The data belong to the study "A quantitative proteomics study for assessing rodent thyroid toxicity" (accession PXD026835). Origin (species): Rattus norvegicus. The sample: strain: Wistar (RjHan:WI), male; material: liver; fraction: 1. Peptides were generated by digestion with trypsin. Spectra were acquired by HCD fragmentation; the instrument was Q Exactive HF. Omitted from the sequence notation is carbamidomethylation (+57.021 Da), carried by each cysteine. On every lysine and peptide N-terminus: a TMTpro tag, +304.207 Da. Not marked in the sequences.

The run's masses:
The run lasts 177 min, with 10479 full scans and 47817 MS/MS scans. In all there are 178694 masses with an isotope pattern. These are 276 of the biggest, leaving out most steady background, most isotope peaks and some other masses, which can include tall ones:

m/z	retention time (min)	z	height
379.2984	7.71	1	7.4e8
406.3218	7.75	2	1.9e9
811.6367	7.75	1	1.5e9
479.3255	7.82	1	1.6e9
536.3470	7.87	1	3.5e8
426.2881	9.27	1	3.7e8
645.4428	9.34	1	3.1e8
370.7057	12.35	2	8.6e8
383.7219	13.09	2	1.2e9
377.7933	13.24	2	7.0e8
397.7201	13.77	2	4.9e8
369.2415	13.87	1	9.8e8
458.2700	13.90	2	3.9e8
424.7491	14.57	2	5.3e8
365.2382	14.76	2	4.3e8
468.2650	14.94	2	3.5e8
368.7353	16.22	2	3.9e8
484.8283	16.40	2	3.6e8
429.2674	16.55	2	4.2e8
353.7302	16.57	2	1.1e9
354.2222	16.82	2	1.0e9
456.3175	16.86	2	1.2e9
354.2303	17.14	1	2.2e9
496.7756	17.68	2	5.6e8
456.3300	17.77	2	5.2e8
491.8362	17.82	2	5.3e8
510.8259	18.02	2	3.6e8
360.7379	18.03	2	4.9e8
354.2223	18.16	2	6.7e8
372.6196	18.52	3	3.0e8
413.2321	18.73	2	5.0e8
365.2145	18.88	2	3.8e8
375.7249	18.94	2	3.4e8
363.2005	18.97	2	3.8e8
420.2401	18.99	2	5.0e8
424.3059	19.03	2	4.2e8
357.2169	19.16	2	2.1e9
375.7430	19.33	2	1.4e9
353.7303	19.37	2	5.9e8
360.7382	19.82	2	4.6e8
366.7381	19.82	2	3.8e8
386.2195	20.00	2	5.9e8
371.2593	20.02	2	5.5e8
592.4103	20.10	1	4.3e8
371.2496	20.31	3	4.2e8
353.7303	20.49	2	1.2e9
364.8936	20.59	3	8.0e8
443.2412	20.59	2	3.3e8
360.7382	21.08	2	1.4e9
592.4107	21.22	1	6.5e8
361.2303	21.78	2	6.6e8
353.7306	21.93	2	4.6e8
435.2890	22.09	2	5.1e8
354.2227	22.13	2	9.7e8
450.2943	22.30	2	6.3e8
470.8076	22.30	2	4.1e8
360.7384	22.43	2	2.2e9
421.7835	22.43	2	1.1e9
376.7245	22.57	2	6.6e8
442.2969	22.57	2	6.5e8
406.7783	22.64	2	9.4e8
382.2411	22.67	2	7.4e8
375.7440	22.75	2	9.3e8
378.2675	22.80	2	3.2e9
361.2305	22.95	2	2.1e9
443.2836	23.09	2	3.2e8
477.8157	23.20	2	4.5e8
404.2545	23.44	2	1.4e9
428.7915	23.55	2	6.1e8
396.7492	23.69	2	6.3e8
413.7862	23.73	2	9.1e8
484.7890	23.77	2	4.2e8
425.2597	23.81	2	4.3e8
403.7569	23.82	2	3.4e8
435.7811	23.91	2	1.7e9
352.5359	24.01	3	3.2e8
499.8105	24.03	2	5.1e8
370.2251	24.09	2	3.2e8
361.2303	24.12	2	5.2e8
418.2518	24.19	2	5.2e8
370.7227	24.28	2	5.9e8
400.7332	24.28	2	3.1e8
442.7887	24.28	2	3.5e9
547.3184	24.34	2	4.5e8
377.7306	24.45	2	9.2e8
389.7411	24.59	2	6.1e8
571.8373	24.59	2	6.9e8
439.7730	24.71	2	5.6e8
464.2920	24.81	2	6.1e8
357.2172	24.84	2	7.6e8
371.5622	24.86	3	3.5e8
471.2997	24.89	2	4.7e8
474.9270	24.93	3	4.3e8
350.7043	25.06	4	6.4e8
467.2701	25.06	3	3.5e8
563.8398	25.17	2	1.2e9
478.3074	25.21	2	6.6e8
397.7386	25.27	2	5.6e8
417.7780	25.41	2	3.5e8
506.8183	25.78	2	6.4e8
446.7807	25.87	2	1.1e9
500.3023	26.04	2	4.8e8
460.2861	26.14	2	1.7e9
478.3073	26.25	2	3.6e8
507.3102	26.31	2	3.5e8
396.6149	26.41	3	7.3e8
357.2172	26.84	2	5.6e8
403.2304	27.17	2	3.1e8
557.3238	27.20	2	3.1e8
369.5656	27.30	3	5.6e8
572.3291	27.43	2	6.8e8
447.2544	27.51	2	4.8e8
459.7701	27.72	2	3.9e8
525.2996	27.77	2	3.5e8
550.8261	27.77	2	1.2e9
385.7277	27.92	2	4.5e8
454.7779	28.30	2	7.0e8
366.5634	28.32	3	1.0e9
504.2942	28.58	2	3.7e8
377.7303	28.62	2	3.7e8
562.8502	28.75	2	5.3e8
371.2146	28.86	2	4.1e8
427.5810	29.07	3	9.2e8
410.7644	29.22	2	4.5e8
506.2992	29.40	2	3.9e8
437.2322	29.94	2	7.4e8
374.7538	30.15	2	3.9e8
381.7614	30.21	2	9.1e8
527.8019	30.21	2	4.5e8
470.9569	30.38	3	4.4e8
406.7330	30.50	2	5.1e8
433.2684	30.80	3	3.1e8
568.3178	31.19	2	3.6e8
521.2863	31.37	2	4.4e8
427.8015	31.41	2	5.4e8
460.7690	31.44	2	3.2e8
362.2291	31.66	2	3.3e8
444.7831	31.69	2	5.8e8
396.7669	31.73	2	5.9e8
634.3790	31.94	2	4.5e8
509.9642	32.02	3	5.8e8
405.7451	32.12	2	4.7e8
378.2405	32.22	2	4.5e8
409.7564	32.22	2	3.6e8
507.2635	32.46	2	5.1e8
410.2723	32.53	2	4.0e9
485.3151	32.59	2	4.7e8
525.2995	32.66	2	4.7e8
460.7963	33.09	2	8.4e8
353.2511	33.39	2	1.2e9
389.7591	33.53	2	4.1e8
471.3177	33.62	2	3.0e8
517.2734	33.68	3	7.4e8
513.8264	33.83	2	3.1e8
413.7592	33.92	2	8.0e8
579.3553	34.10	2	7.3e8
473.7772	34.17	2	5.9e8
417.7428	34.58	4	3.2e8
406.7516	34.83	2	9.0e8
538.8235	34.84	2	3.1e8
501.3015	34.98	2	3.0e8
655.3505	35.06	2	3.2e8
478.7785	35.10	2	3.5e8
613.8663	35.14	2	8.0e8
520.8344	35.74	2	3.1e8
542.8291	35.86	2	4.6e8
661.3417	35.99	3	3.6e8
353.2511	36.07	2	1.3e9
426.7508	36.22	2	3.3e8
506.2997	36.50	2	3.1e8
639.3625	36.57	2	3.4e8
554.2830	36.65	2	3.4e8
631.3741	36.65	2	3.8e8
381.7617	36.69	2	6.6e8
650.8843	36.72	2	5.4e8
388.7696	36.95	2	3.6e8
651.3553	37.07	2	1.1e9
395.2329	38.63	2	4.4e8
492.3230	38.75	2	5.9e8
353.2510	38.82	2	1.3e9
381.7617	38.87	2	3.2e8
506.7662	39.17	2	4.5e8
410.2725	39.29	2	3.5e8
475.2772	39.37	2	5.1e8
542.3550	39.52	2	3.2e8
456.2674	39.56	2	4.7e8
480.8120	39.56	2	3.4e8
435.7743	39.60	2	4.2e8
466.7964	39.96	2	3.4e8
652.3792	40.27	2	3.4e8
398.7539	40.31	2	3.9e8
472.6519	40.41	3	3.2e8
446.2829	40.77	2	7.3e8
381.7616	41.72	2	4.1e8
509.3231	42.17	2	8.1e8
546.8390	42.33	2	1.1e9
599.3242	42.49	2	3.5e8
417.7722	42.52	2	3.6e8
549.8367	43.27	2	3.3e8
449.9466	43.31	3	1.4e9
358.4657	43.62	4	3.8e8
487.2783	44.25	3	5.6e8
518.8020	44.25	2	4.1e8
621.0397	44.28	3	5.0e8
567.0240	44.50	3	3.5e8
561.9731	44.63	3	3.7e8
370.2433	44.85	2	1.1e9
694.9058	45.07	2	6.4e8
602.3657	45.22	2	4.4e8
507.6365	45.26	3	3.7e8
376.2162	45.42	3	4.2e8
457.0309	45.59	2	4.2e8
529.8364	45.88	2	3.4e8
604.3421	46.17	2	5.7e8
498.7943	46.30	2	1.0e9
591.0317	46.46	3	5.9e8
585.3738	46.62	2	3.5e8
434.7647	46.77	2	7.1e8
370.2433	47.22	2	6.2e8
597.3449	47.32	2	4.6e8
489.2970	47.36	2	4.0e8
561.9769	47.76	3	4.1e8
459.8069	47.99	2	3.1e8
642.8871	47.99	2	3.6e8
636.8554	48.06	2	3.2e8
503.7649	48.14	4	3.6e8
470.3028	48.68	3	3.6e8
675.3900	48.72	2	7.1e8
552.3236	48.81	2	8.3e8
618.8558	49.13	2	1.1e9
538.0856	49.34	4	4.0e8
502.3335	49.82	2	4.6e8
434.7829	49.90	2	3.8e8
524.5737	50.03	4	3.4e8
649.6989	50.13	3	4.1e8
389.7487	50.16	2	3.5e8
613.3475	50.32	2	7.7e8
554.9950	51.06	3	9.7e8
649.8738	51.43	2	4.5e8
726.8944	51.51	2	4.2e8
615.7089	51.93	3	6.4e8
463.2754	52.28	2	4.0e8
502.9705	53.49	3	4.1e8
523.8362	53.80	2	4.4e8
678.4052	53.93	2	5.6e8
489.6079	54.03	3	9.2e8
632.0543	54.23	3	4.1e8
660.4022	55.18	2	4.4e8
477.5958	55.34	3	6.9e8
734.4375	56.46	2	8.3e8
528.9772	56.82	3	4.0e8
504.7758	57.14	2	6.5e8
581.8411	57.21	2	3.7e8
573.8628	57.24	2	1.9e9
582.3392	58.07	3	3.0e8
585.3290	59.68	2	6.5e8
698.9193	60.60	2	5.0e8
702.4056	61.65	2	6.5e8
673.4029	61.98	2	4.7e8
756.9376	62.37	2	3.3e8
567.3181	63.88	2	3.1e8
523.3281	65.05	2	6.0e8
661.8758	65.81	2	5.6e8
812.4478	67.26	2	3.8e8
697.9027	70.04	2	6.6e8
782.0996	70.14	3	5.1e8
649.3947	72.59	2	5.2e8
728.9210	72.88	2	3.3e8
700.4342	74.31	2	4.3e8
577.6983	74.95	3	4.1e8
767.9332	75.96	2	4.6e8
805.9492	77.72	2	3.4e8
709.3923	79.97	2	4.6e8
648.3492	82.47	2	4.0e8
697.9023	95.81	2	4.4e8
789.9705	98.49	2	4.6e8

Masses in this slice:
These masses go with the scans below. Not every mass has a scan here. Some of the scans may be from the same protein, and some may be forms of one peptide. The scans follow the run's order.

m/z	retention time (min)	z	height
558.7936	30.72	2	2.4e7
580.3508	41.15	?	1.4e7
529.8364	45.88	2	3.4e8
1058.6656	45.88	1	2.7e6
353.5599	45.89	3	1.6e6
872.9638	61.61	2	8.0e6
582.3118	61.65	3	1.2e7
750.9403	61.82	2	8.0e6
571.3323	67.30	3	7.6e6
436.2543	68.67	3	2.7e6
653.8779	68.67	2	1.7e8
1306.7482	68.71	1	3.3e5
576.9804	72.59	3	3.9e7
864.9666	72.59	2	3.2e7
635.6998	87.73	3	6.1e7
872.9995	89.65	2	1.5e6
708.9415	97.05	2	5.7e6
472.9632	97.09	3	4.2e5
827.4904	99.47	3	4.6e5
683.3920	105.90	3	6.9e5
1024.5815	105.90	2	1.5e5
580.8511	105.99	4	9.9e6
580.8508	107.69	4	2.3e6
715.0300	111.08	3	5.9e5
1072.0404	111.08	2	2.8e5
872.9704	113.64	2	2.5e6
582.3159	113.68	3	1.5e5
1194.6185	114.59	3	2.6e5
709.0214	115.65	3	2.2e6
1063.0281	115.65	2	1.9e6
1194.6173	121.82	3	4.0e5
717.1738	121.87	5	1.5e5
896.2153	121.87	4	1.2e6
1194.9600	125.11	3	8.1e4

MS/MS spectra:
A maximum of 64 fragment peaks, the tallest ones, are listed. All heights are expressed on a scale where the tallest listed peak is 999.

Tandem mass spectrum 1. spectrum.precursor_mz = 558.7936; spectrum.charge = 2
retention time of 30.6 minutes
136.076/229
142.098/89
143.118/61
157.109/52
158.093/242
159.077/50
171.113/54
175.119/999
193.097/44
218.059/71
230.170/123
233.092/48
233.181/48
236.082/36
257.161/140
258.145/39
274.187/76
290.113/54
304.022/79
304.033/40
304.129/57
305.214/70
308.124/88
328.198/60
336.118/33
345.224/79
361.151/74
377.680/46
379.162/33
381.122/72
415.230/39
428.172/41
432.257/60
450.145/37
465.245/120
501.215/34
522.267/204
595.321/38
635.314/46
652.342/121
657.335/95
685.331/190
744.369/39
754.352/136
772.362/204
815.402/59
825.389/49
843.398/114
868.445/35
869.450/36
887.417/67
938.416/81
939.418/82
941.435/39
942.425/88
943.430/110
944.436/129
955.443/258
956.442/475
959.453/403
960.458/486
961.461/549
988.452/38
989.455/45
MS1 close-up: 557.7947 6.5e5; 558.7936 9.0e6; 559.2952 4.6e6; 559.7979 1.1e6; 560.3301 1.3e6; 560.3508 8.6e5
Proposed sequence: CGYSAVR
Confidence: firm, 99%
What each peak is: 136.076: Imm-Y; 143.118: int. AV-CO; 157.109: y1-H2O; 158.093: y1-NH3; 159.077: int. SA; 171.113: int. AV; 175.119: y1; 257.161: y2-NH3; 258.145: int. SAV; 274.187: y2; 290.113: int. GYS-H2O; 305.214: tag ion; 308.124: int. GYS; 328.198: y3-NH3; 345.224: y3; 379.162: int. GYSA; 415.230: y4-NH3; 432.257: y4; 465.245: b1; 522.267: b2; 595.321: y5; 635.314: y6-NH3; 652.342: y6; 657.335: a3; 685.331: b3; 744.369: a4; 754.352: b4-H2O; 772.362: b4; 815.402: a5; 825.389: b5-H2O; 843.398: b5

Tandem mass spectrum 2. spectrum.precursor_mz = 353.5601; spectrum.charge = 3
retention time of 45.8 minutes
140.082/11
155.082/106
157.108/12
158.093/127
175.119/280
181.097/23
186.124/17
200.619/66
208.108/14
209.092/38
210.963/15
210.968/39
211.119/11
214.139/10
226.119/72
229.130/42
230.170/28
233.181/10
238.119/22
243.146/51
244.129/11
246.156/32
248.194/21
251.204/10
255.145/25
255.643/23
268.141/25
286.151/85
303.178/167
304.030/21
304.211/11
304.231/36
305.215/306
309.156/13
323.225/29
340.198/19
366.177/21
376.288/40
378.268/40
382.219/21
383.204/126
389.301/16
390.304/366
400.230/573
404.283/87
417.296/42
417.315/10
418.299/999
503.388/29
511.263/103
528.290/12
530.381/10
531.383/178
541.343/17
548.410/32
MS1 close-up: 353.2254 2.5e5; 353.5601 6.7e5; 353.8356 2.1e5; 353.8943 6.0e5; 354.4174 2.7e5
Proposed sequence: LLQPGAR
Confidence: firm, 99%
What each peak is: 155.082: int. PG; 157.108: y1-H2O; 158.093: y1-NH3; 175.119: y1; 200.619: y4++; 226.119: int. QP; 229.130: y2-NH3; 246.156: y2; 286.151: y3-NH3; 303.178: y3; 305.215: tag ion; 382.219: y4-H2O; 383.204: y4-NH3; 390.304: a1; 400.230: y4; 418.299: b1; 503.388: a2; 511.263: y5-NH3; 528.290: y5; 531.383: b2

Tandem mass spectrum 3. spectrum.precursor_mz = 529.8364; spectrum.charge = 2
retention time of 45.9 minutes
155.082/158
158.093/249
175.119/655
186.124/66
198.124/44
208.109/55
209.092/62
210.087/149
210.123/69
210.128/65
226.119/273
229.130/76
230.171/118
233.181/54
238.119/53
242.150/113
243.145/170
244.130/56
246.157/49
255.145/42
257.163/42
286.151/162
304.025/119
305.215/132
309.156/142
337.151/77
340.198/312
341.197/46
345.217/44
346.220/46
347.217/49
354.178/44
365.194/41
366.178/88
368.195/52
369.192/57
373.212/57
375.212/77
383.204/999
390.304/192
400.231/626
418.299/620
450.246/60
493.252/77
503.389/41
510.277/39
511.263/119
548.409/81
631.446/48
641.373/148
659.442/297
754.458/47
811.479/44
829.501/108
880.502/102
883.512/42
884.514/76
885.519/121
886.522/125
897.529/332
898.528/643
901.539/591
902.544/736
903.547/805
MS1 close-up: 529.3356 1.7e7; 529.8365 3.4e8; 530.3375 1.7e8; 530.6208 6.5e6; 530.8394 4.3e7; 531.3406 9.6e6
The same neutral mass as scan 2, at another charge and at about the same time. Recurring here: that scan's b1, y1, y2 and y4.
Proposed sequence: LLQPGAR
Confidence: fair, 75%
What each peak is: 158.093: y1-NH3; 175.119: y1; 226.119: int. PGA; 229.130: y2-NH3; 246.157: y2; 286.151: y3-NH3; 305.215: tag ion; 354.178: int. QPGA; 383.204: y4-NH3; 390.304: a1; 400.231: y4; 418.299: b1; 503.389: a2; 511.263: y5-NH3; 631.446: a3; 641.373: y6; 659.442: b3

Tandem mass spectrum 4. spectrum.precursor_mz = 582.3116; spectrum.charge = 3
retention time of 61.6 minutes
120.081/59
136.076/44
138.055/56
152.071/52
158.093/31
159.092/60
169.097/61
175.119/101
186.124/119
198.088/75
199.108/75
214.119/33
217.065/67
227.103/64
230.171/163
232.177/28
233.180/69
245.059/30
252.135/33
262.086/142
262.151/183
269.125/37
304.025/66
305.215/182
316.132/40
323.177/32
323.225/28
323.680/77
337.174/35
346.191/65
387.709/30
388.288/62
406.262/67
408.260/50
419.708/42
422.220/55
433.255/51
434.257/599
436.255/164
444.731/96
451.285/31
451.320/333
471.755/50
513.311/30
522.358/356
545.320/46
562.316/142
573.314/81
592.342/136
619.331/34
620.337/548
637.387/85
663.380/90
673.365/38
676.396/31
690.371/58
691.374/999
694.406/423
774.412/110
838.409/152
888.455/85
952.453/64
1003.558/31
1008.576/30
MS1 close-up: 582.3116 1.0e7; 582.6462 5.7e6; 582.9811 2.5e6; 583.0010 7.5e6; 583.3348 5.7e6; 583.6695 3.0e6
Proposed sequence: EWAM(ox)NVGDAK
Confidence: firm, 99%
What each peak is: 159.092: Imm-W; 186.124: int. NV-CO; 214.119: int. NV; 262.086: int. M(ox)N; 305.215: tag ion; 406.262: a1; 434.257: b1; 451.320: y1; 522.358: y2; 592.342: a2; 620.337: b2; 637.387: y3; 663.380: a3; 673.365: b3-H2O; 676.396: y4-H2O; 691.374: b3; 694.406: y4; 774.412: b4-CH4SO; 838.409: b4; 888.455: b5-CH4SO; 952.453: b5

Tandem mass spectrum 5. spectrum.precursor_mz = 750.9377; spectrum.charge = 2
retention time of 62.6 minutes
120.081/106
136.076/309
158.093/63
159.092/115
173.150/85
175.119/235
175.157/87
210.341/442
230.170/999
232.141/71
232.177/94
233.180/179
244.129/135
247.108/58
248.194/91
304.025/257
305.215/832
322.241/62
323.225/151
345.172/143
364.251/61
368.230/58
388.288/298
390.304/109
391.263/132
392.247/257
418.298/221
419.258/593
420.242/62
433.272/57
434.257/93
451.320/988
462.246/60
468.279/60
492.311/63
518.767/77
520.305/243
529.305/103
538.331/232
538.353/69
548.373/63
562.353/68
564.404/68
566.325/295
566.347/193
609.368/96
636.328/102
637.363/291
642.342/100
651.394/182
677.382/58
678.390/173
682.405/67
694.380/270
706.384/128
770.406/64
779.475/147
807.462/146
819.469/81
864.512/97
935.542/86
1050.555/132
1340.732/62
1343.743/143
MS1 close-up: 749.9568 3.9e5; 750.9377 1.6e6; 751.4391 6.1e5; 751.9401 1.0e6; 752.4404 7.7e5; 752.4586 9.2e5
Proposed sequence: NFAGLQDK
Confidence: firm, 99%
What each peak is: 120.081: Imm-F; 305.215: tag ion; 391.263: a1; 419.258: b1; 451.320: y1; 468.279: y6++; 538.331: a2; 566.325: b2; 566.347: y2; 609.368: a3; 637.363: b3; 677.382: y3-NH3; 694.380: b4; 779.475: a5; 807.462: b5; 864.512: y5; 1050.555: b7

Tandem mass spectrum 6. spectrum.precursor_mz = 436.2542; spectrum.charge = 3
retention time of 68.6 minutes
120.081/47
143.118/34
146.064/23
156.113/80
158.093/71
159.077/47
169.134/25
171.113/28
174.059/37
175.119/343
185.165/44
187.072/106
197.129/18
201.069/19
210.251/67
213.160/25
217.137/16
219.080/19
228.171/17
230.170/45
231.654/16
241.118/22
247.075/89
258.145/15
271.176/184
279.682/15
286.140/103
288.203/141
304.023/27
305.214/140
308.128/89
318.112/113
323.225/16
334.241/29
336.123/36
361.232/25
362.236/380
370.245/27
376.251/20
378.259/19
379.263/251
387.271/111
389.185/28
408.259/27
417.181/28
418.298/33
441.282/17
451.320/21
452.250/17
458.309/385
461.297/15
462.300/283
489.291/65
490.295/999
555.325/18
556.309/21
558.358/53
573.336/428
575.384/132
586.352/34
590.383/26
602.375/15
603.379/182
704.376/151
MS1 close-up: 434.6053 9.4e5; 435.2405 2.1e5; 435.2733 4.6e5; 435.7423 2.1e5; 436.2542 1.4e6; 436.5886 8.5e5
Proposed sequence: GQIMDAVIR
Confidence: firm, 99%
What each peak is: 143.118: int. AV-CO; 158.093: y1-NH3; 159.077: int. DA-CO; 171.113: int. AV; 175.119: y1; 185.165: int. VI-CO; 187.072: int. DA; 213.160: int. VI; 219.080: int. MD-CO; 247.075: int. MD; 271.176: y2-NH3; 286.140: int. DAV; 288.203: y2; 305.214: tag ion; 318.112: int. MDA; 334.241: a1; 362.236: b1; 370.245: y3-NH3; 387.271: y3; 417.181: int. MDAV; 441.282: y4-NH3; 458.309: y4; 462.300: a2; 490.295: b2; 555.325: y5-H2O; 556.309: y5-NH3; 573.336: y5; 575.384: a3; 586.352: b3-NH3; 603.379: b3; 704.376: y6

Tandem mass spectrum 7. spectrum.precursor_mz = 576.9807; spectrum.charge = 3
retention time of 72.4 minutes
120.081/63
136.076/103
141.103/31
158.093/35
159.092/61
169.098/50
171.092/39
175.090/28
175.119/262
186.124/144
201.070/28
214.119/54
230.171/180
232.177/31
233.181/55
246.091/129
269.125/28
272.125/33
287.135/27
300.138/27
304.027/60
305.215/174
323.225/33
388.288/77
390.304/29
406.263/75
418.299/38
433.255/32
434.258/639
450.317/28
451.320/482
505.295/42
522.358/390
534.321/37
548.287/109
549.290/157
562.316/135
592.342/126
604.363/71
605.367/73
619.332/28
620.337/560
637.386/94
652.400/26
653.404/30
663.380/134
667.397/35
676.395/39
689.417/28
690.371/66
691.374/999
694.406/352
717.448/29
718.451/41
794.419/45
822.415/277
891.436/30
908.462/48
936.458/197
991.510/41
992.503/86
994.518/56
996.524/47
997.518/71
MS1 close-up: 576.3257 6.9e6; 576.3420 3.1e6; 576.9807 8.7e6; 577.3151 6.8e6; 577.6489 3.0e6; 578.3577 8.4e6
Relative to scan 4, the neutral mass is about 15.99 Da lighter. The peaks in common include scan 4's b1, b2, b3, y1, y2, y3 and y4. Moved by the same mass: scan 4's b4 to 822.415, b5 to 936.458.
Proposed sequence: EWAMNVGDAK
Confidence: firm, 99%
What each peak is: 159.092: Imm-W; 186.124: int. NV-CO; 214.119: int. NV; 246.091: int. MN; 272.125: int. VGD; 305.215: tag ion; 406.263: a1; 434.258: b1; 451.320: y1; 522.358: y2; 592.342: a2; 620.337: b2; 637.386: y3; 663.380: a3; 676.395: y4-H2O; 691.374: b3; 694.406: y4; 794.419: a4; 822.415: b4; 908.462: a5; 936.458: b5

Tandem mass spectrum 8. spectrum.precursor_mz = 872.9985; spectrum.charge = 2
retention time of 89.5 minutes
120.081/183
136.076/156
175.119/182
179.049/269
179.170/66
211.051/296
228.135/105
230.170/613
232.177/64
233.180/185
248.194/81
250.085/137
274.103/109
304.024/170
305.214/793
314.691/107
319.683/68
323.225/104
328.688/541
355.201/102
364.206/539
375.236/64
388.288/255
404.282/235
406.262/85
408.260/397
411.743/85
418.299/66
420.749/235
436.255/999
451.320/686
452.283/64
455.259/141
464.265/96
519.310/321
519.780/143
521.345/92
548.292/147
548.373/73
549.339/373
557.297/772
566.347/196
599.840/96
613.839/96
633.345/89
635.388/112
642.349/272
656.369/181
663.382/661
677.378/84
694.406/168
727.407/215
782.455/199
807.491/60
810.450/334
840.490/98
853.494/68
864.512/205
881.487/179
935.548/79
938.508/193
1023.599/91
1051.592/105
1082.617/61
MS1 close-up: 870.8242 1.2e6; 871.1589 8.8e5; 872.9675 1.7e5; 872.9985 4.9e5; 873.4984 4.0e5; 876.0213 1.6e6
Relative to scan 5, the neutral mass is about 244.12 Da heavier. The peaks in common include that scan's y1, y2 and y5. Shifted by that mass: that scan's b1 to 663.382 (b3 here), b2 to 810.450 (b4 here), b3 to 881.487 (b5 here), b4 to 938.508 (b6 here), b5 to 1051.592 (b7 here).
Proposed sequence: MLNFAGLQDK
Confidence: firm, 99%
What each peak is: 120.081: Imm-F; 305.214: tag ion; 408.260: a1; 436.255: b1; 451.320: y1; 521.345: a2; 549.339: b2; 566.347: y2; 635.388: a3; 663.382: b3; 677.378: y3-NH3; 694.406: y3; 782.455: a4; 807.491: y4; 810.450: b4; 853.494: a5; 864.512: y5; 881.487: b5; 935.548: y6; 938.508: b6; 1023.599: a7; 1051.592: b7; 1082.617: y7

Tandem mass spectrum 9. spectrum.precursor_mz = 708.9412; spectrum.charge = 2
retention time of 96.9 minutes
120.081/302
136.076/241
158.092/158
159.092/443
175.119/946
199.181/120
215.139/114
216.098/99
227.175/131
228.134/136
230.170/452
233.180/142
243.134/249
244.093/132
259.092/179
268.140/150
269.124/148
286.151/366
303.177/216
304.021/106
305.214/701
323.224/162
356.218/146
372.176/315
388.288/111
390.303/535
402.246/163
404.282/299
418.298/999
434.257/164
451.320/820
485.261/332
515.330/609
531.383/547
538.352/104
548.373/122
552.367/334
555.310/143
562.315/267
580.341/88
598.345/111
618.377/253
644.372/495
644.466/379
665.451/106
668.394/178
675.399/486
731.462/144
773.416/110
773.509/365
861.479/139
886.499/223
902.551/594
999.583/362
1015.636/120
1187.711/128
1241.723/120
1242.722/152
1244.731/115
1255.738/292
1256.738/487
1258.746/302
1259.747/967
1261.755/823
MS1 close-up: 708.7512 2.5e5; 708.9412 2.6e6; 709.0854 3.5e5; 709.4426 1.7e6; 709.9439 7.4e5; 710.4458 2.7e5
Proposed sequence: ILLEELVQR
Confidence: firm, 99%
What each peak is: 158.092: y1-NH3; 175.119: y1; 286.151: y2-NH3; 303.177: y2; 305.214: tag ion; 356.218: int. LLE; 372.176: int. LEE; 390.303: a1; 402.246: y3; 418.298: b1; 485.261: int. LLEE; 515.330: y4; 531.383: b2; 644.372: y5; 644.466: b3; 773.416: y6; 773.509: b4; 886.499: y7; 902.551: b5; 999.583: y8; 1015.636: b6

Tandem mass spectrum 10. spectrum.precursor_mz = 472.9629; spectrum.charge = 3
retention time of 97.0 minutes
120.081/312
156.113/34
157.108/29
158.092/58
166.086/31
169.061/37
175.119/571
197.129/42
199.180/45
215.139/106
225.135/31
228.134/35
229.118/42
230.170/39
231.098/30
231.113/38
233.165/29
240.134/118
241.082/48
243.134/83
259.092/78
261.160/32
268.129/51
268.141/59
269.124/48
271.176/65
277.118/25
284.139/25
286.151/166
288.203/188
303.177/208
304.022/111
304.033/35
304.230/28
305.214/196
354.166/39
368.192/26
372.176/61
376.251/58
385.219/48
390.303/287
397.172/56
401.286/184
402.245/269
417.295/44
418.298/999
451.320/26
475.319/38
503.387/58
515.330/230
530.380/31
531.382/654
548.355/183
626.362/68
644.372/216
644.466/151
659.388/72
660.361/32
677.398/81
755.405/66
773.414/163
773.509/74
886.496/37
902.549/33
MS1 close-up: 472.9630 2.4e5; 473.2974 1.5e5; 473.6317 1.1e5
Same neutral mass as scan 9, in a different charge state and at about the same time. Recurring here: that scan's b5, y1, y2, y3, y4, y5, y6 and y7.
Proposed sequence: ILLEELVQR
Confidence: firm, 99%
What each peak is: 157.108: y1-H2O; 158.092: y1-NH3; 175.119: y1; 215.139: int. LE-CO; 228.134: int. VQ; 231.098: int. EE-CO; 241.082: int. EE-H2O; 243.134: int. LE; 259.092: int. EE; 286.151: y2-NH3; 303.177: y2; 305.214: tag ion; 354.166: int. LEE-H2O; 372.176: int. LEE; 385.219: y3-NH3; 390.303: a1; 402.245: y3; 418.298: b1; 503.387: a2; 515.330: y4; 531.382: b2; 626.362: y5-H2O; 644.372: y5; 644.466: b3; 755.405: y6-H2O; 773.414: y6; 773.509: b4; 886.496: y7; 902.549: b5

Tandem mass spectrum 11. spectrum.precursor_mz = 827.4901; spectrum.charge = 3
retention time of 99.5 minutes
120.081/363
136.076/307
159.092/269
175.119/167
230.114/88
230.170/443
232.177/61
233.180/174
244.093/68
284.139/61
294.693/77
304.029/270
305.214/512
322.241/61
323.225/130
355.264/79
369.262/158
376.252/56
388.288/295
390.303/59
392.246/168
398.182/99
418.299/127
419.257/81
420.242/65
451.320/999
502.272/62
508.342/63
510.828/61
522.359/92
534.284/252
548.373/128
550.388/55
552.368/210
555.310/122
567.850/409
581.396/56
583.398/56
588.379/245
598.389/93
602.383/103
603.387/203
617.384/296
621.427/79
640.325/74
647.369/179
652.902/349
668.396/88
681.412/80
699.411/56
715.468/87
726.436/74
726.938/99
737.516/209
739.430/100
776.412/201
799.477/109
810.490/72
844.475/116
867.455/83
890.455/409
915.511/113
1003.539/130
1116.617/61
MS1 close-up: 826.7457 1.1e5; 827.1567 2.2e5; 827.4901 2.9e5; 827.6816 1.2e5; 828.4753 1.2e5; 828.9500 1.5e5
Proposed sequence: KPWNVAFLAYETK isolated at M+1
Confidence: firm, 99%
What each peak is: 120.081: Imm-F; 136.076: Imm-Y; 159.092: Imm-W; 305.214: tag ion; 369.262: b1++; 398.182: int. PWN; 451.320: y1; 510.828: b3++; 552.368: y2; 567.850: b4++; 617.384: b5++; 652.902: b6++; 681.412: y3; 726.436: b7++; 726.938: b7++ isotope; 737.516: b1; 844.475: y4; 915.511: y5

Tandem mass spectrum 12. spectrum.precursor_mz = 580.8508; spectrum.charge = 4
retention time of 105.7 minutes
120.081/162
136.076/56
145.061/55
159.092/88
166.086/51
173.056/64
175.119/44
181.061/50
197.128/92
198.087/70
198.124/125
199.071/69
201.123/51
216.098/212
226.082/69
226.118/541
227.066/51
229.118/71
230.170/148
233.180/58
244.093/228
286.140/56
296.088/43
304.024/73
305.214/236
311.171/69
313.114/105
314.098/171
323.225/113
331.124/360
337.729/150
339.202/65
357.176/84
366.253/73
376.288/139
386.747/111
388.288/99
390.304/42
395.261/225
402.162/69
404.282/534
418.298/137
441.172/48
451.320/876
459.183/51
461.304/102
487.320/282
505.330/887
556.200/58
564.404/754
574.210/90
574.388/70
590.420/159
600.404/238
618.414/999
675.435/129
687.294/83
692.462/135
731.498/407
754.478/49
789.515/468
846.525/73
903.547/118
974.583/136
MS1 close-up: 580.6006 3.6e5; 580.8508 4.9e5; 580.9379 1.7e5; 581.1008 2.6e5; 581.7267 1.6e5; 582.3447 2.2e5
Proposed sequence: VTILN(deam)GASQDLIPQLK isolated at M+1
Confidence: good, 90%
What each peak is: 145.061: int. N(deam)G-CO; 173.056: int. N(deam)G; 198.087: int. SQ-H2O; 198.124: int. PQ-CO; 201.123: int. LN(deam)-CO; 216.098: int. SQ; 226.118: int. PQ; 229.118: int. LN(deam); 244.093: int. QD; 286.140: int. LN(deam)G; 305.214: tag ion; 313.114: int. SQD-H2O; 331.124: int. SQD; 339.202: int. IPQ; 357.176: int. QDL; 376.288: a1; 386.747: y4-NH3++; 395.261: y4++; 402.162: int. ASQD; 404.282: b1; 451.320: y1; 487.320: b2-H2O; 505.330: b2; 564.404: y2; 590.420: a3; 600.404: b3-H2O; 618.414: b3; 675.435: y3-NH3; 692.462: y3; 731.498: b4; 789.515: y4; 846.525: b5; 903.547: b6; 974.583: b7

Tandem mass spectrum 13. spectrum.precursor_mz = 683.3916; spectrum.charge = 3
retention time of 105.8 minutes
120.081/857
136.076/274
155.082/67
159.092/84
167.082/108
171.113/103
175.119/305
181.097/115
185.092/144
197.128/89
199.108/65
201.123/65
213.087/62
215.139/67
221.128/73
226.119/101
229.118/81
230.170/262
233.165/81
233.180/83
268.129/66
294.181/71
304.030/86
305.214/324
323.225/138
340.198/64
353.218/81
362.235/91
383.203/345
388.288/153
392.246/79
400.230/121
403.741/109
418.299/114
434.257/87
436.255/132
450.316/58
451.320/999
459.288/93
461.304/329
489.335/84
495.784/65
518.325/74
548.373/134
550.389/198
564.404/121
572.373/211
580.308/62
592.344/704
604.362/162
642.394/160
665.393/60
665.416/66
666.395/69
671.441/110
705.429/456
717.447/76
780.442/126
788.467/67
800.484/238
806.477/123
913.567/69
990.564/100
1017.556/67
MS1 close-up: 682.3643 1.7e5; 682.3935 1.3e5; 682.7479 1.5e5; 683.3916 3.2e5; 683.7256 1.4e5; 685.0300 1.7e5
Proposed sequence: GVMLTTTFLDDVK
Confidence: firm, 99%
What each peak is: 120.081: Imm-F; 197.128: int. LT-H2O; 201.123: int. LD-CO; 215.139: int. LT; 229.118: int. LD; 305.214: tag ion; 362.235: b1; 451.320: y1; 461.304: b2; 550.389: y2; 592.344: b3; 665.416: y3; 705.429: b4; 780.442: y4; 788.467: b5-H2O; 806.477: b5; 990.564: b7-H2O

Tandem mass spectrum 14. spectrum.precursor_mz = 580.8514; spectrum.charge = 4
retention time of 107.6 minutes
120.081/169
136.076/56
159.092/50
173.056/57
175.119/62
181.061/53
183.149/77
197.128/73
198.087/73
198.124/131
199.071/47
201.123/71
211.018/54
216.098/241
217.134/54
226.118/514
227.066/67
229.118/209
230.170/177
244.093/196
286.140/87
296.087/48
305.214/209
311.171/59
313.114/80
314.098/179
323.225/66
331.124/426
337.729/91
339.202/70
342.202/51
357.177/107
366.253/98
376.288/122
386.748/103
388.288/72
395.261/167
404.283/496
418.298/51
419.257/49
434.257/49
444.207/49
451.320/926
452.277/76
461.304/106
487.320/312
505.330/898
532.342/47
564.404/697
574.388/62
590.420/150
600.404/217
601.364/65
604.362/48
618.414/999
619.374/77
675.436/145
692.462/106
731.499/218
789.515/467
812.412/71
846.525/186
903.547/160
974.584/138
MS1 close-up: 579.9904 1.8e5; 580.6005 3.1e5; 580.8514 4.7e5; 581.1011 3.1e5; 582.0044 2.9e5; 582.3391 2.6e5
Proposed sequence: VTILN(deam)GASQDLIPQLK isolated at M+1
Confidence: good, 90%
What each peak is: 173.056: int. N(deam)G; 198.087: int. SQ-H2O; 198.124: int. PQ-CO; 201.123: int. LN(deam)-CO; 216.098: int. SQ; 226.118: int. PQ; 229.118: int. LN(deam); 244.093: int. QD; 286.140: int. LN(deam)G; 305.214: tag ion; 313.114: int. SQD-H2O; 331.124: int. SQD; 339.202: int. IPQ; 342.202: int. ILN(deam); 357.177: int. QDL; 376.288: a1; 386.748: y4-NH3++; 395.261: y4++; 404.283: b1; 444.207: int. SQDL; 451.320: y1; 487.320: b2-H2O; 505.330: b2; 564.404: y2; 590.420: a3; 600.404: b3-H2O; 618.414: b3; 675.436: y3-NH3; 692.462: y3; 731.499: b4; 789.515: y4; 846.525: b5; 903.547: b6; 974.584: b7

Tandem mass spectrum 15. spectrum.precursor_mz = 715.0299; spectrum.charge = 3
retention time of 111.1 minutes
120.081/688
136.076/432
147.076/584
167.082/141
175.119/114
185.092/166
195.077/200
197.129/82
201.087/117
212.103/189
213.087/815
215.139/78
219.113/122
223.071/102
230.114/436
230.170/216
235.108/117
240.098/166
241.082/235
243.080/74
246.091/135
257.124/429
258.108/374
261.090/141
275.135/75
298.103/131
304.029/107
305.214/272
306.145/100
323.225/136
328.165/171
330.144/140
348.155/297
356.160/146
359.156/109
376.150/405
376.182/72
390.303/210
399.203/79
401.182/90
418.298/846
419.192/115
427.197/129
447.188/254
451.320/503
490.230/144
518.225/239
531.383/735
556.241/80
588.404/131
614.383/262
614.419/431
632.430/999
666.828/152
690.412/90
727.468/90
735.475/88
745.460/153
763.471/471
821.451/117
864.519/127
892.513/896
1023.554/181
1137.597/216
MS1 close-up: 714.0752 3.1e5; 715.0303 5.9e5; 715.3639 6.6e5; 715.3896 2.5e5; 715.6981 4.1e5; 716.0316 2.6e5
Proposed sequence: LLTMEMNPDYAAITQQ
Confidence: firm, 99%
What each peak is: 136.076: Imm-Y; 147.076: y1; 185.092: int. PD-CO; 197.129: int. LT-H2O; 212.103: int. NP; 213.087: int. PD; 215.139: int. LT; 230.114: int. TQ; 235.108: int. YA; 243.080: int. ME-H2O; 246.091: int. MN; 257.124: y2-H2O; 258.108: y2-NH3; 261.090: int. ME; 275.135: y2; 305.214: tag ion; 306.145: int. YAA; 359.156: y3-NH3; 376.150: int. PDY; 376.182: y3; 390.303: a1; 418.298: b1; 447.188: int. PDYA; 518.225: int. PDYAA; 531.383: b2; 614.419: b3-H2O; 632.430: b3; 735.475: a4; 745.460: b4-H2O; 763.471: b4; 864.519: a5; 892.513: b5; 1023.554: b6; 1137.597: b7

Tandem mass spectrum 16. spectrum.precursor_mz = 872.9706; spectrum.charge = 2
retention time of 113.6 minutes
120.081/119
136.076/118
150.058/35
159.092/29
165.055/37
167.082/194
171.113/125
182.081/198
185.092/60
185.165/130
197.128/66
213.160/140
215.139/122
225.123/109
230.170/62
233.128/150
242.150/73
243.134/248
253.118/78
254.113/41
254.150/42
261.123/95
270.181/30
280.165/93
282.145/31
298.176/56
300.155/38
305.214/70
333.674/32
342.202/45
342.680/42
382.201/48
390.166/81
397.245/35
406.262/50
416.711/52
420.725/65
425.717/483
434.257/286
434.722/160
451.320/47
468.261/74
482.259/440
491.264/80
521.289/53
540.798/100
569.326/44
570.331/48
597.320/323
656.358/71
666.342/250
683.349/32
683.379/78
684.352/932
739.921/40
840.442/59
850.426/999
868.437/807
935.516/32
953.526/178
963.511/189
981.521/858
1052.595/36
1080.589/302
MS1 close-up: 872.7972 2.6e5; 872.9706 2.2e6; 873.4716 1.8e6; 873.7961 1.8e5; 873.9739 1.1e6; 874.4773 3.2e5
Proposed sequence: EYSPSLVLELGAY
Confidence: firm, 99%
What each peak is: 136.076: Imm-Y; 167.082: int. SP-H2O; 171.113: int. LG; 182.081: y1; 185.092: int. SP; 185.165: int. LV-CO; 213.160: int. LV; 215.139: int. LE-CO; 225.123: int. LE-H2O; 242.150: int. LGA; 243.134: int. LE; 253.118: y2; 280.165: int. PSL-H2O; 282.145: int. ELG-H2O; 298.176: int. PSL; 300.155: int. ELG; 305.214: tag ion; 342.202: int. VLE; 397.245: int. PSLV; 406.262: a1; 434.257: b1; 569.326: a2; 597.320: b2; 656.358: a3; 666.342: b3-H2O; 684.352: b3; 840.442: a5; 850.426: b5-H2O; 868.437: b5; 953.526: a6; 963.511: b6-H2O; 981.521: b6; 1052.595: a7; 1080.589: b7

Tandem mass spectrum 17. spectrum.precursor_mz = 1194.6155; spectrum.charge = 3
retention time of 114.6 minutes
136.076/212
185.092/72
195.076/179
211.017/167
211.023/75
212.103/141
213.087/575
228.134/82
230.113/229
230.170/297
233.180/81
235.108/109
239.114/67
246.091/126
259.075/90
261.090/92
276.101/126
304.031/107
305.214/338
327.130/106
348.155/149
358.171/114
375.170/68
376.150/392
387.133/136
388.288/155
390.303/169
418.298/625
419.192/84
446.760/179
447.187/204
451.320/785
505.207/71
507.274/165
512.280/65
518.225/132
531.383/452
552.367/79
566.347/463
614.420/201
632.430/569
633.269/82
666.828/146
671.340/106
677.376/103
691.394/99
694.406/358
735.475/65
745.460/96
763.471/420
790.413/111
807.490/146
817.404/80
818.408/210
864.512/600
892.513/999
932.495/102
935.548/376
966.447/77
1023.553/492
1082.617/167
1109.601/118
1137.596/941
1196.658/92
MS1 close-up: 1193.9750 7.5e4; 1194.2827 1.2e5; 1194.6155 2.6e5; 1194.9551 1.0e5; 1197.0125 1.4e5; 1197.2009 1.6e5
Proposed sequence: LLTMEMNPDYAAITQQM(ox)LNFAGLQDK isolated at M+1
Confidence: good, 90%
What each peak is: 136.076: Imm-Y; 185.092: int. PD-CO; 212.103: int. NP; 213.087: int. PD; 228.134: int. LN; 230.113: int. TQ; 235.108: int. YA; 246.091: int. MN; 261.090: int. ME; 276.101: int. QM(ox); 305.214: tag ion; 327.130: int. NPD; 358.171: int. TQQ; 375.170: int. M(ox)LN; 376.150: int. PDY; 390.303: a1; 418.298: b1; 447.187: int. PDYA; 451.320: y1; 505.207: int. TQQM(ox); 518.225: int. PDYAA; 531.383: b2; 566.347: y2; 614.420: b3-H2O; 632.430: b3; 677.376: y3-NH3; 694.406: y3; 735.475: a4; 745.460: b4-H2O; 763.471: b4; 807.490: y4; 864.512: y5; 892.513: b5; 935.548: y6; 1023.553: b6; 1082.617: y7; 1109.601: a7; 1137.596: b7; 1196.658: y8

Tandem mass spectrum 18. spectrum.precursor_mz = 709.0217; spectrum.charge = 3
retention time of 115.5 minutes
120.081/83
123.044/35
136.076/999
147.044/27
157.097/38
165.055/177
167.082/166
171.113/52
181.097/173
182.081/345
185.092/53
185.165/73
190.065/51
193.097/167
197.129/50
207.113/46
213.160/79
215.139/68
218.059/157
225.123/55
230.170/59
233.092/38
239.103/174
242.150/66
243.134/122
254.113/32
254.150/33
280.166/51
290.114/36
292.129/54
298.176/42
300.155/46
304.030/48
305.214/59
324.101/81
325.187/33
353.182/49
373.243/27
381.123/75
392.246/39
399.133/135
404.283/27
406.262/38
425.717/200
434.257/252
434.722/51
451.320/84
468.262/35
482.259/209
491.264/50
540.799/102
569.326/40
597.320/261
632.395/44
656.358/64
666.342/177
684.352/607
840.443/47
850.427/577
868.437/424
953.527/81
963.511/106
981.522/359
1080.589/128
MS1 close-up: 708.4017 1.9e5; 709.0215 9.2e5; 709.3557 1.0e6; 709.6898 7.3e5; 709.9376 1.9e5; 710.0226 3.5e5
Against scan 16, this peptide measures about 380.12 Da heavier. Recurring here: that scan's b1, b2, b3, b5, b6, b7 and y1.
Proposed sequence: EYSPSLVLELGAYCGY
Confidence: firm, 99%
What each peak is: 136.076: Imm-Y; 157.097: int. SP-CO; 167.082: int. SP-H2O; 171.113: int. LG; 182.081: y1; 185.092: int. SP; 185.165: int. LV-CO; 190.065: int. CG-CO; 213.160: int. LV; 215.139: int. LE-CO; 218.059: int. CG; 225.123: int. LE-H2O; 239.103: y2; 242.150: int. LGA; 243.134: int. LE; 280.166: int. PSL-H2O; 292.129: int. GAY; 298.176: int. PSL; 300.155: int. ELG; 305.214: tag ion; 324.101: int. YC; 381.123: y3-H2O; 399.133: y3; 406.262: a1; 434.257: b1; 569.326: a2; 597.320: b2; 656.358: a3; 666.342: b3-H2O; 684.352: b3; 840.443: a5; 850.427: b5-H2O; 868.437: b5; 953.527: a6; 963.511: b6-H2O; 981.522: b6; 1080.589: b7

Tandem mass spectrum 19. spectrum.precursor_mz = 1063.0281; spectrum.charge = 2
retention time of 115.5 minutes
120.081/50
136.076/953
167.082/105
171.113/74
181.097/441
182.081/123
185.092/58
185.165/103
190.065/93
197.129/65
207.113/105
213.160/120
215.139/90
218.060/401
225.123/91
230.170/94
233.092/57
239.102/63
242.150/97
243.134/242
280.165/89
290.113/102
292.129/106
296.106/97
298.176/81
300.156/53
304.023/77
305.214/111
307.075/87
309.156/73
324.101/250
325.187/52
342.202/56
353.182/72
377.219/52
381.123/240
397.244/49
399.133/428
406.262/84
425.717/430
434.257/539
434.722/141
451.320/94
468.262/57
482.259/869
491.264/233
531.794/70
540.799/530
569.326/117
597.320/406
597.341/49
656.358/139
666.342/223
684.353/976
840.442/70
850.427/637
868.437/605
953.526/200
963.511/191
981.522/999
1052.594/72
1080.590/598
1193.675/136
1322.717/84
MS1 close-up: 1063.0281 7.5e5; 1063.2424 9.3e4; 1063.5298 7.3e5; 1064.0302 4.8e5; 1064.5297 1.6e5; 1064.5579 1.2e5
The same neutral mass as scan 18, in a different charge state and at about the same time. Shared peaks include scan 18's b2, b3, b5, b6, b7, y1, y2 and y3.
Proposed sequence: EYSPSLVLELGAYCGY
Confidence: firm, 99%
What each peak is: 136.076: Imm-Y; 167.082: int. SP-H2O; 171.113: int. LG; 182.081: y1; 185.092: int. SP; 185.165: int. LV-CO; 190.065: int. CG-CO; 213.160: int. LV; 215.139: int. LE-CO; 218.060: int. CG; 225.123: int. LE-H2O; 239.102: y2; 242.150: int. LGA; 243.134: int. LE; 280.165: int. PSL-H2O; 292.129: int. GAY; 296.106: int. YC-CO; 298.176: int. PSL; 300.156: int. ELG; 305.214: tag ion; 324.101: int. YC; 342.202: int. VLE; 381.123: y3-H2O; 397.244: int. PSLV; 399.133: y3; 406.262: a1; 434.257: b1; 569.326: a2; 597.320: b2; 656.358: a3; 666.342: b3-H2O; 684.353: b3; 840.442: a5; 850.427: b5-H2O; 868.437: b5; 953.526: a6; 963.511: b6-H2O; 981.522: b6; 1052.594: a7; 1080.590: b7; 1193.675: b8; 1322.717: b9

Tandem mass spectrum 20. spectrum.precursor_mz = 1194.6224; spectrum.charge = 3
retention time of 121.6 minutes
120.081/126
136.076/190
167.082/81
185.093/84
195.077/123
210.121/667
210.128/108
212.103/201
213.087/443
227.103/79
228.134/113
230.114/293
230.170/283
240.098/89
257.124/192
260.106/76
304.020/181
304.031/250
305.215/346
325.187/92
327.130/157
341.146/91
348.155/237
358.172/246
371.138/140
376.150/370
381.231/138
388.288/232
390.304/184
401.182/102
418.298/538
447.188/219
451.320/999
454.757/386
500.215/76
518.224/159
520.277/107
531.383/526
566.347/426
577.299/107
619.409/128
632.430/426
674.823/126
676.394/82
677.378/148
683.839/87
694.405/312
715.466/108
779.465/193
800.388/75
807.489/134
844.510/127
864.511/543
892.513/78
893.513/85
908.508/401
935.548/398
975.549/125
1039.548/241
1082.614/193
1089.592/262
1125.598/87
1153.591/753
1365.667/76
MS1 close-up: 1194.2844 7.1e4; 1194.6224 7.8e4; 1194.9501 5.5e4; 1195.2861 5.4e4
Proposed sequence: LLTM(ox)EMNPDYAAITQQMLNFAGLQDK isolated at M+1
Confidence: good, 95%
What each peak is: 120.081: Imm-F; 136.076: Imm-Y; 185.093: int. PD-CO; 212.103: int. NP; 213.087: int. PD; 228.134: int. LN; 230.114: int. TQ; 257.124: int. QQ; 260.106: int. QM; 305.215: tag ion; 327.130: int. NPD; 358.172: int. TQQ; 376.150: int. PDY; 390.304: a1; 418.298: b1; 447.188: int. PDYA; 451.320: y1; 518.224: int. PDYAA; 531.383: b2; 566.347: y2; 632.430: b3; 676.394: y3-H2O; 677.378: y3-NH3; 694.405: y3; 715.466: b4-CH4SO; 779.465: b4; 807.489: y4; 844.510: b5-CH4SO; 864.511: y5; 908.508: b5; 935.548: y6; 975.549: b6-CH4SO; 1039.548: b6; 1082.614: y7; 1089.592: b7-CH4SO; 1125.598: a7; 1153.591: b7; 1365.667: b9

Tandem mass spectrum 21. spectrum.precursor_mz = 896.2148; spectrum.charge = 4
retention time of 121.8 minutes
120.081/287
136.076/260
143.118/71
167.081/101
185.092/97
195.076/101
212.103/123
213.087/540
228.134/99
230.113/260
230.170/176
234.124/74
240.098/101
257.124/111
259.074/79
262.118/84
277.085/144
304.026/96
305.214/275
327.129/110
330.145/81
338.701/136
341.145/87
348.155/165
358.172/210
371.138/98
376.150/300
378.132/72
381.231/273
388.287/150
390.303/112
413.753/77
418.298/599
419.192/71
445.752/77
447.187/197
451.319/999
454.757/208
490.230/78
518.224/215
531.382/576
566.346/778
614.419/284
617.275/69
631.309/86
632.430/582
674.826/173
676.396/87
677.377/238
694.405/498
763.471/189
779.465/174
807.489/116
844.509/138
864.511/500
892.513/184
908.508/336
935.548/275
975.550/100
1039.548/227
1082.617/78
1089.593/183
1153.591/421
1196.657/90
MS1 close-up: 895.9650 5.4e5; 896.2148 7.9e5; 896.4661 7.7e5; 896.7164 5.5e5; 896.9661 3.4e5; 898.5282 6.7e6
Proposed sequence: LLTM(ox)EMNPDYAAITQQMLNFAGLQDK isolated at M+1
Confidence: good, 85%
Alternatives: LLTMEM(ox)NPDYAAITQQMLNFAGLQDK isolated at M+1 - speculative, 10%
The fragments leave the site open.
What each peak is for the first candidate: 120.081: Imm-F; 136.076: Imm-Y; 185.092: int. PD-CO; 212.103: int. NP; 213.087: int. PD; 228.134: int. LN; 230.113: int. TQ; 234.124: int. NF-CO; 257.124: int. QQ; 259.074: int. M(ox)E-H2O; 262.118: int. NF; 277.085: int. M(ox)E; 305.214: tag ion; 327.129: int. NPD; 338.701: y3-H2O++; 358.172: int. TQQ; 376.150: int. PDY; 378.132: int. TM(ox)E; 390.303: a1; 418.298: b1; 447.187: int. PDYA; 451.319: y1; 518.224: int. PDYAA; 531.382: b2; 566.346: y2; 614.419: b3-H2O; 631.309: int. PDYAAI; 632.430: b3; 676.396: y3-H2O; 677.377: y3-NH3; 694.405: y3; 779.465: b4; 807.489: y4; 844.509: b5-CH4SO; 864.511: y5; 908.508: b5; 935.548: y6; 975.550: b6-CH4SO; 1039.548: b6; 1082.617: y7; 1089.593: b7-CH4SO; 1153.591: b7; 1196.657: y8

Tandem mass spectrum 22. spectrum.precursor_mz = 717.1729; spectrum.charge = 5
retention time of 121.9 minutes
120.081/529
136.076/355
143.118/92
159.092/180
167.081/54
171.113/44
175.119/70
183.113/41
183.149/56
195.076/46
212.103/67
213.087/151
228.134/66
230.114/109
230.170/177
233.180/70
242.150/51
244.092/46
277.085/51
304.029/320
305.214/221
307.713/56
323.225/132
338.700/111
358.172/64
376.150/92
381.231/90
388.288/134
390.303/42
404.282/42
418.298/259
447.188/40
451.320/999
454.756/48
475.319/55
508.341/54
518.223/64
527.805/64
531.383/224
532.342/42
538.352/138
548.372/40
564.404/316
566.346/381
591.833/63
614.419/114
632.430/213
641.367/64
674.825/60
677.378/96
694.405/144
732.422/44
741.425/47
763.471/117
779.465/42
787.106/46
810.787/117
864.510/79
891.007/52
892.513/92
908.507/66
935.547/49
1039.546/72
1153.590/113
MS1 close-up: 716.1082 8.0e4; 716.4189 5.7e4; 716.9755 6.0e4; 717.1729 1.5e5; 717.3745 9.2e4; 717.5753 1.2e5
Proposed sequence: LLTM(ox)EMNPDYAAITQQMLNFAGLQDK isolated at M+1
Confidence: fair, 70%
Alternatives: LLTMEM(ox)NPDYAAITQQMLNFAGLQDK isolated at M+1 - speculative, 15%
The fragments leave the site open.
What each peak is for the first candidate: 120.081: Imm-F; 136.076: Imm-Y; 143.118: int. GL-CO; 171.113: int. GL; 212.103: int. NP; 213.087: int. PD; 228.134: int. LN; 230.114: int. TQ; 242.150: int. LQ; 244.092: int. QD; 277.085: int. M(ox)E; 305.214: tag ion; 338.700: y3-H2O++; 358.172: int. TQQ; 376.150: int. PDY; 390.303: a1; 418.298: b1; 447.188: int. PDYA; 451.320: y1; 518.223: int. PDYAA; 531.383: b2; 566.346: y2; 614.419: b3-H2O; 632.430: b3; 677.378: y3-NH3; 694.405: y3; 779.465: b4; 864.510: y5; 908.507: b5; 935.547: y6; 1039.546: b6; 1153.590: b7

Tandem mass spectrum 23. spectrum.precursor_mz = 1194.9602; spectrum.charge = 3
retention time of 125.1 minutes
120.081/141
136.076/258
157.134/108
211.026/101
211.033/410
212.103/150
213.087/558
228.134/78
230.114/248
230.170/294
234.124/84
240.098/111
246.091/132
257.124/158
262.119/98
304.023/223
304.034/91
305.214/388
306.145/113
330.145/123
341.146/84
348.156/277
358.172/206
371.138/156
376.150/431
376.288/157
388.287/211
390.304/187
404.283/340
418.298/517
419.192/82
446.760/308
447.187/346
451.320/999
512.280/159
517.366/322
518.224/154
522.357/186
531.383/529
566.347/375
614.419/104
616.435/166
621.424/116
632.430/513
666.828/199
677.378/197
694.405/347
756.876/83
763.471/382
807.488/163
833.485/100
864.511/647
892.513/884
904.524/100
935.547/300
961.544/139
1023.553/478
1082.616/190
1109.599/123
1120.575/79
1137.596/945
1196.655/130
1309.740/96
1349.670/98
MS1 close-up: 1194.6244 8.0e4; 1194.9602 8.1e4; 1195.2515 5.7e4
Proposed sequence: LLTMEMNPDYAAITQQM(ox)LNFAGLQDK isolated at M+2
Confidence: good, 90%
What each peak is: 120.081: Imm-F; 136.076: Imm-Y; 212.103: int. NP; 213.087: int. PD; 228.134: int. LN; 230.114: int. TQ; 234.124: int. NF-CO; 246.091: int. MN; 257.124: int. QQ; 262.119: int. NF; 305.214: tag ion; 306.145: int. YAA; 358.172: int. TQQ; 376.150: int. PDY; 390.304: a1; 418.298: b1; 447.187: int. PDYA; 451.320: y1; 518.224: int. PDYAA; 531.383: b2; 566.347: y2; 614.419: b3-H2O; 632.430: b3; 677.378: y3-NH3; 694.405: y3; 763.471: b4; 807.488: y4; 864.511: y5; 892.513: b5; 935.547: y6; 1023.553: b6; 1082.616: y7; 1109.599: a7; 1120.575: b7-NH3; 1137.596: b7; 1196.655: y8; 1309.740: y9; 1349.670: b9

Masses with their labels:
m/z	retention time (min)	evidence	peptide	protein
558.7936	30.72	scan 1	CGYSAVR	Comt
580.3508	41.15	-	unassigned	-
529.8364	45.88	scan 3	LLQPGAR (uncertain)	Comt, if the peptide is right
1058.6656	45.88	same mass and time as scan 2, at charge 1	LLQPGAR	Comt
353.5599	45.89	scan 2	LLQPGAR	Comt
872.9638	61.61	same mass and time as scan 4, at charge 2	EWAM(ox)NVGDAK	Comt
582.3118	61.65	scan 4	EWAM(ox)NVGDAK	Comt
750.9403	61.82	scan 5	NFAGLQDK	Comt
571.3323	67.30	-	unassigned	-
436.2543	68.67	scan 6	GQIMDAVIR	Comt
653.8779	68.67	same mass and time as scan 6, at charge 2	GQIMDAVIR	Comt
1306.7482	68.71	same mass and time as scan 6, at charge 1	GQIMDAVIR	Comt
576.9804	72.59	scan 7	EWAMNVGDAK	Comt
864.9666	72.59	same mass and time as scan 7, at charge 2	EWAMNVGDAK	Comt
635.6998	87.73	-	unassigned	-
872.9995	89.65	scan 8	MLNFAGLQDK	Comt
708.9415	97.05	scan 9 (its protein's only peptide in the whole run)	ILLEELVQR	RCG54731 (A6KU28) (rests on one peptide)
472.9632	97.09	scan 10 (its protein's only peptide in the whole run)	ILLEELVQR	RCG54731 (A6KU28) (rests on one peptide)
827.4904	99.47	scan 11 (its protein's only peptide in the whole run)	KPWNVAFLAYETK isolated at M+1	C9 (rests on one peptide)
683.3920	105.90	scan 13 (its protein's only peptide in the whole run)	GVMLTTTFLDDVK	C9 (rests on one peptide)
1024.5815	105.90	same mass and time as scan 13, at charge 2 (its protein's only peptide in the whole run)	GVMLTTTFLDDVK	C9 (rests on one peptide)
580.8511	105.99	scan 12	VTILN(deam)GASQDLIPQLK isolated at M+1	Comt
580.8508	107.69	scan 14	VTILN(deam)GASQDLIPQLK isolated at M+1	Comt
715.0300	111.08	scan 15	LLTMEMNPDYAAITQQ	Comt
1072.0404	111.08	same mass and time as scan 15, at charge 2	LLTMEMNPDYAAITQQ	Comt
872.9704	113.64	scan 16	EYSPSLVLELGAY	Comt
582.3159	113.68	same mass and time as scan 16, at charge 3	EYSPSLVLELGAY	Comt
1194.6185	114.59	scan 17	LLTMEMNPDYAAITQQM(ox)LNFAGLQDK isolated at M+1	Comt
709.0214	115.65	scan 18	EYSPSLVLELGAYCGY	Comt
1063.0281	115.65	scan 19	EYSPSLVLELGAYCGY	Comt
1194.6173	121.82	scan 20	LLTM(ox)EMNPDYAAITQQMLNFAGLQDK isolated at M+1	Comt
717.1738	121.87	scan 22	LLTM(ox)EMNPDYAAITQQMLNFAGLQDK isolated at M+1 (site uncertain)	Comt
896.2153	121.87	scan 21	LLTM(ox)EMNPDYAAITQQMLNFAGLQDK isolated at M+1 (site uncertain)	Comt
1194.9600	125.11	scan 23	LLTMEMNPDYAAITQQM(ox)LNFAGLQDK isolated at M+2	Comt

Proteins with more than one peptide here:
- Scans 1, 2, 4, 5, 6, 7, 8, 12, 14, 15, 16, 17, 18, 19, 20, 21, 22 and 23: 11 peptides of Catechol O-methyltransferase (Comt, P22734). These scans cover residues 80-118 and 122-170 of its 264 residues. Scan 3 may belong here too.
- Scans 11 and 13: 2 peptides of Complement component C9 (C9, Q62930). These scans cover residues 193-205 and 314-326 of its 554 residues.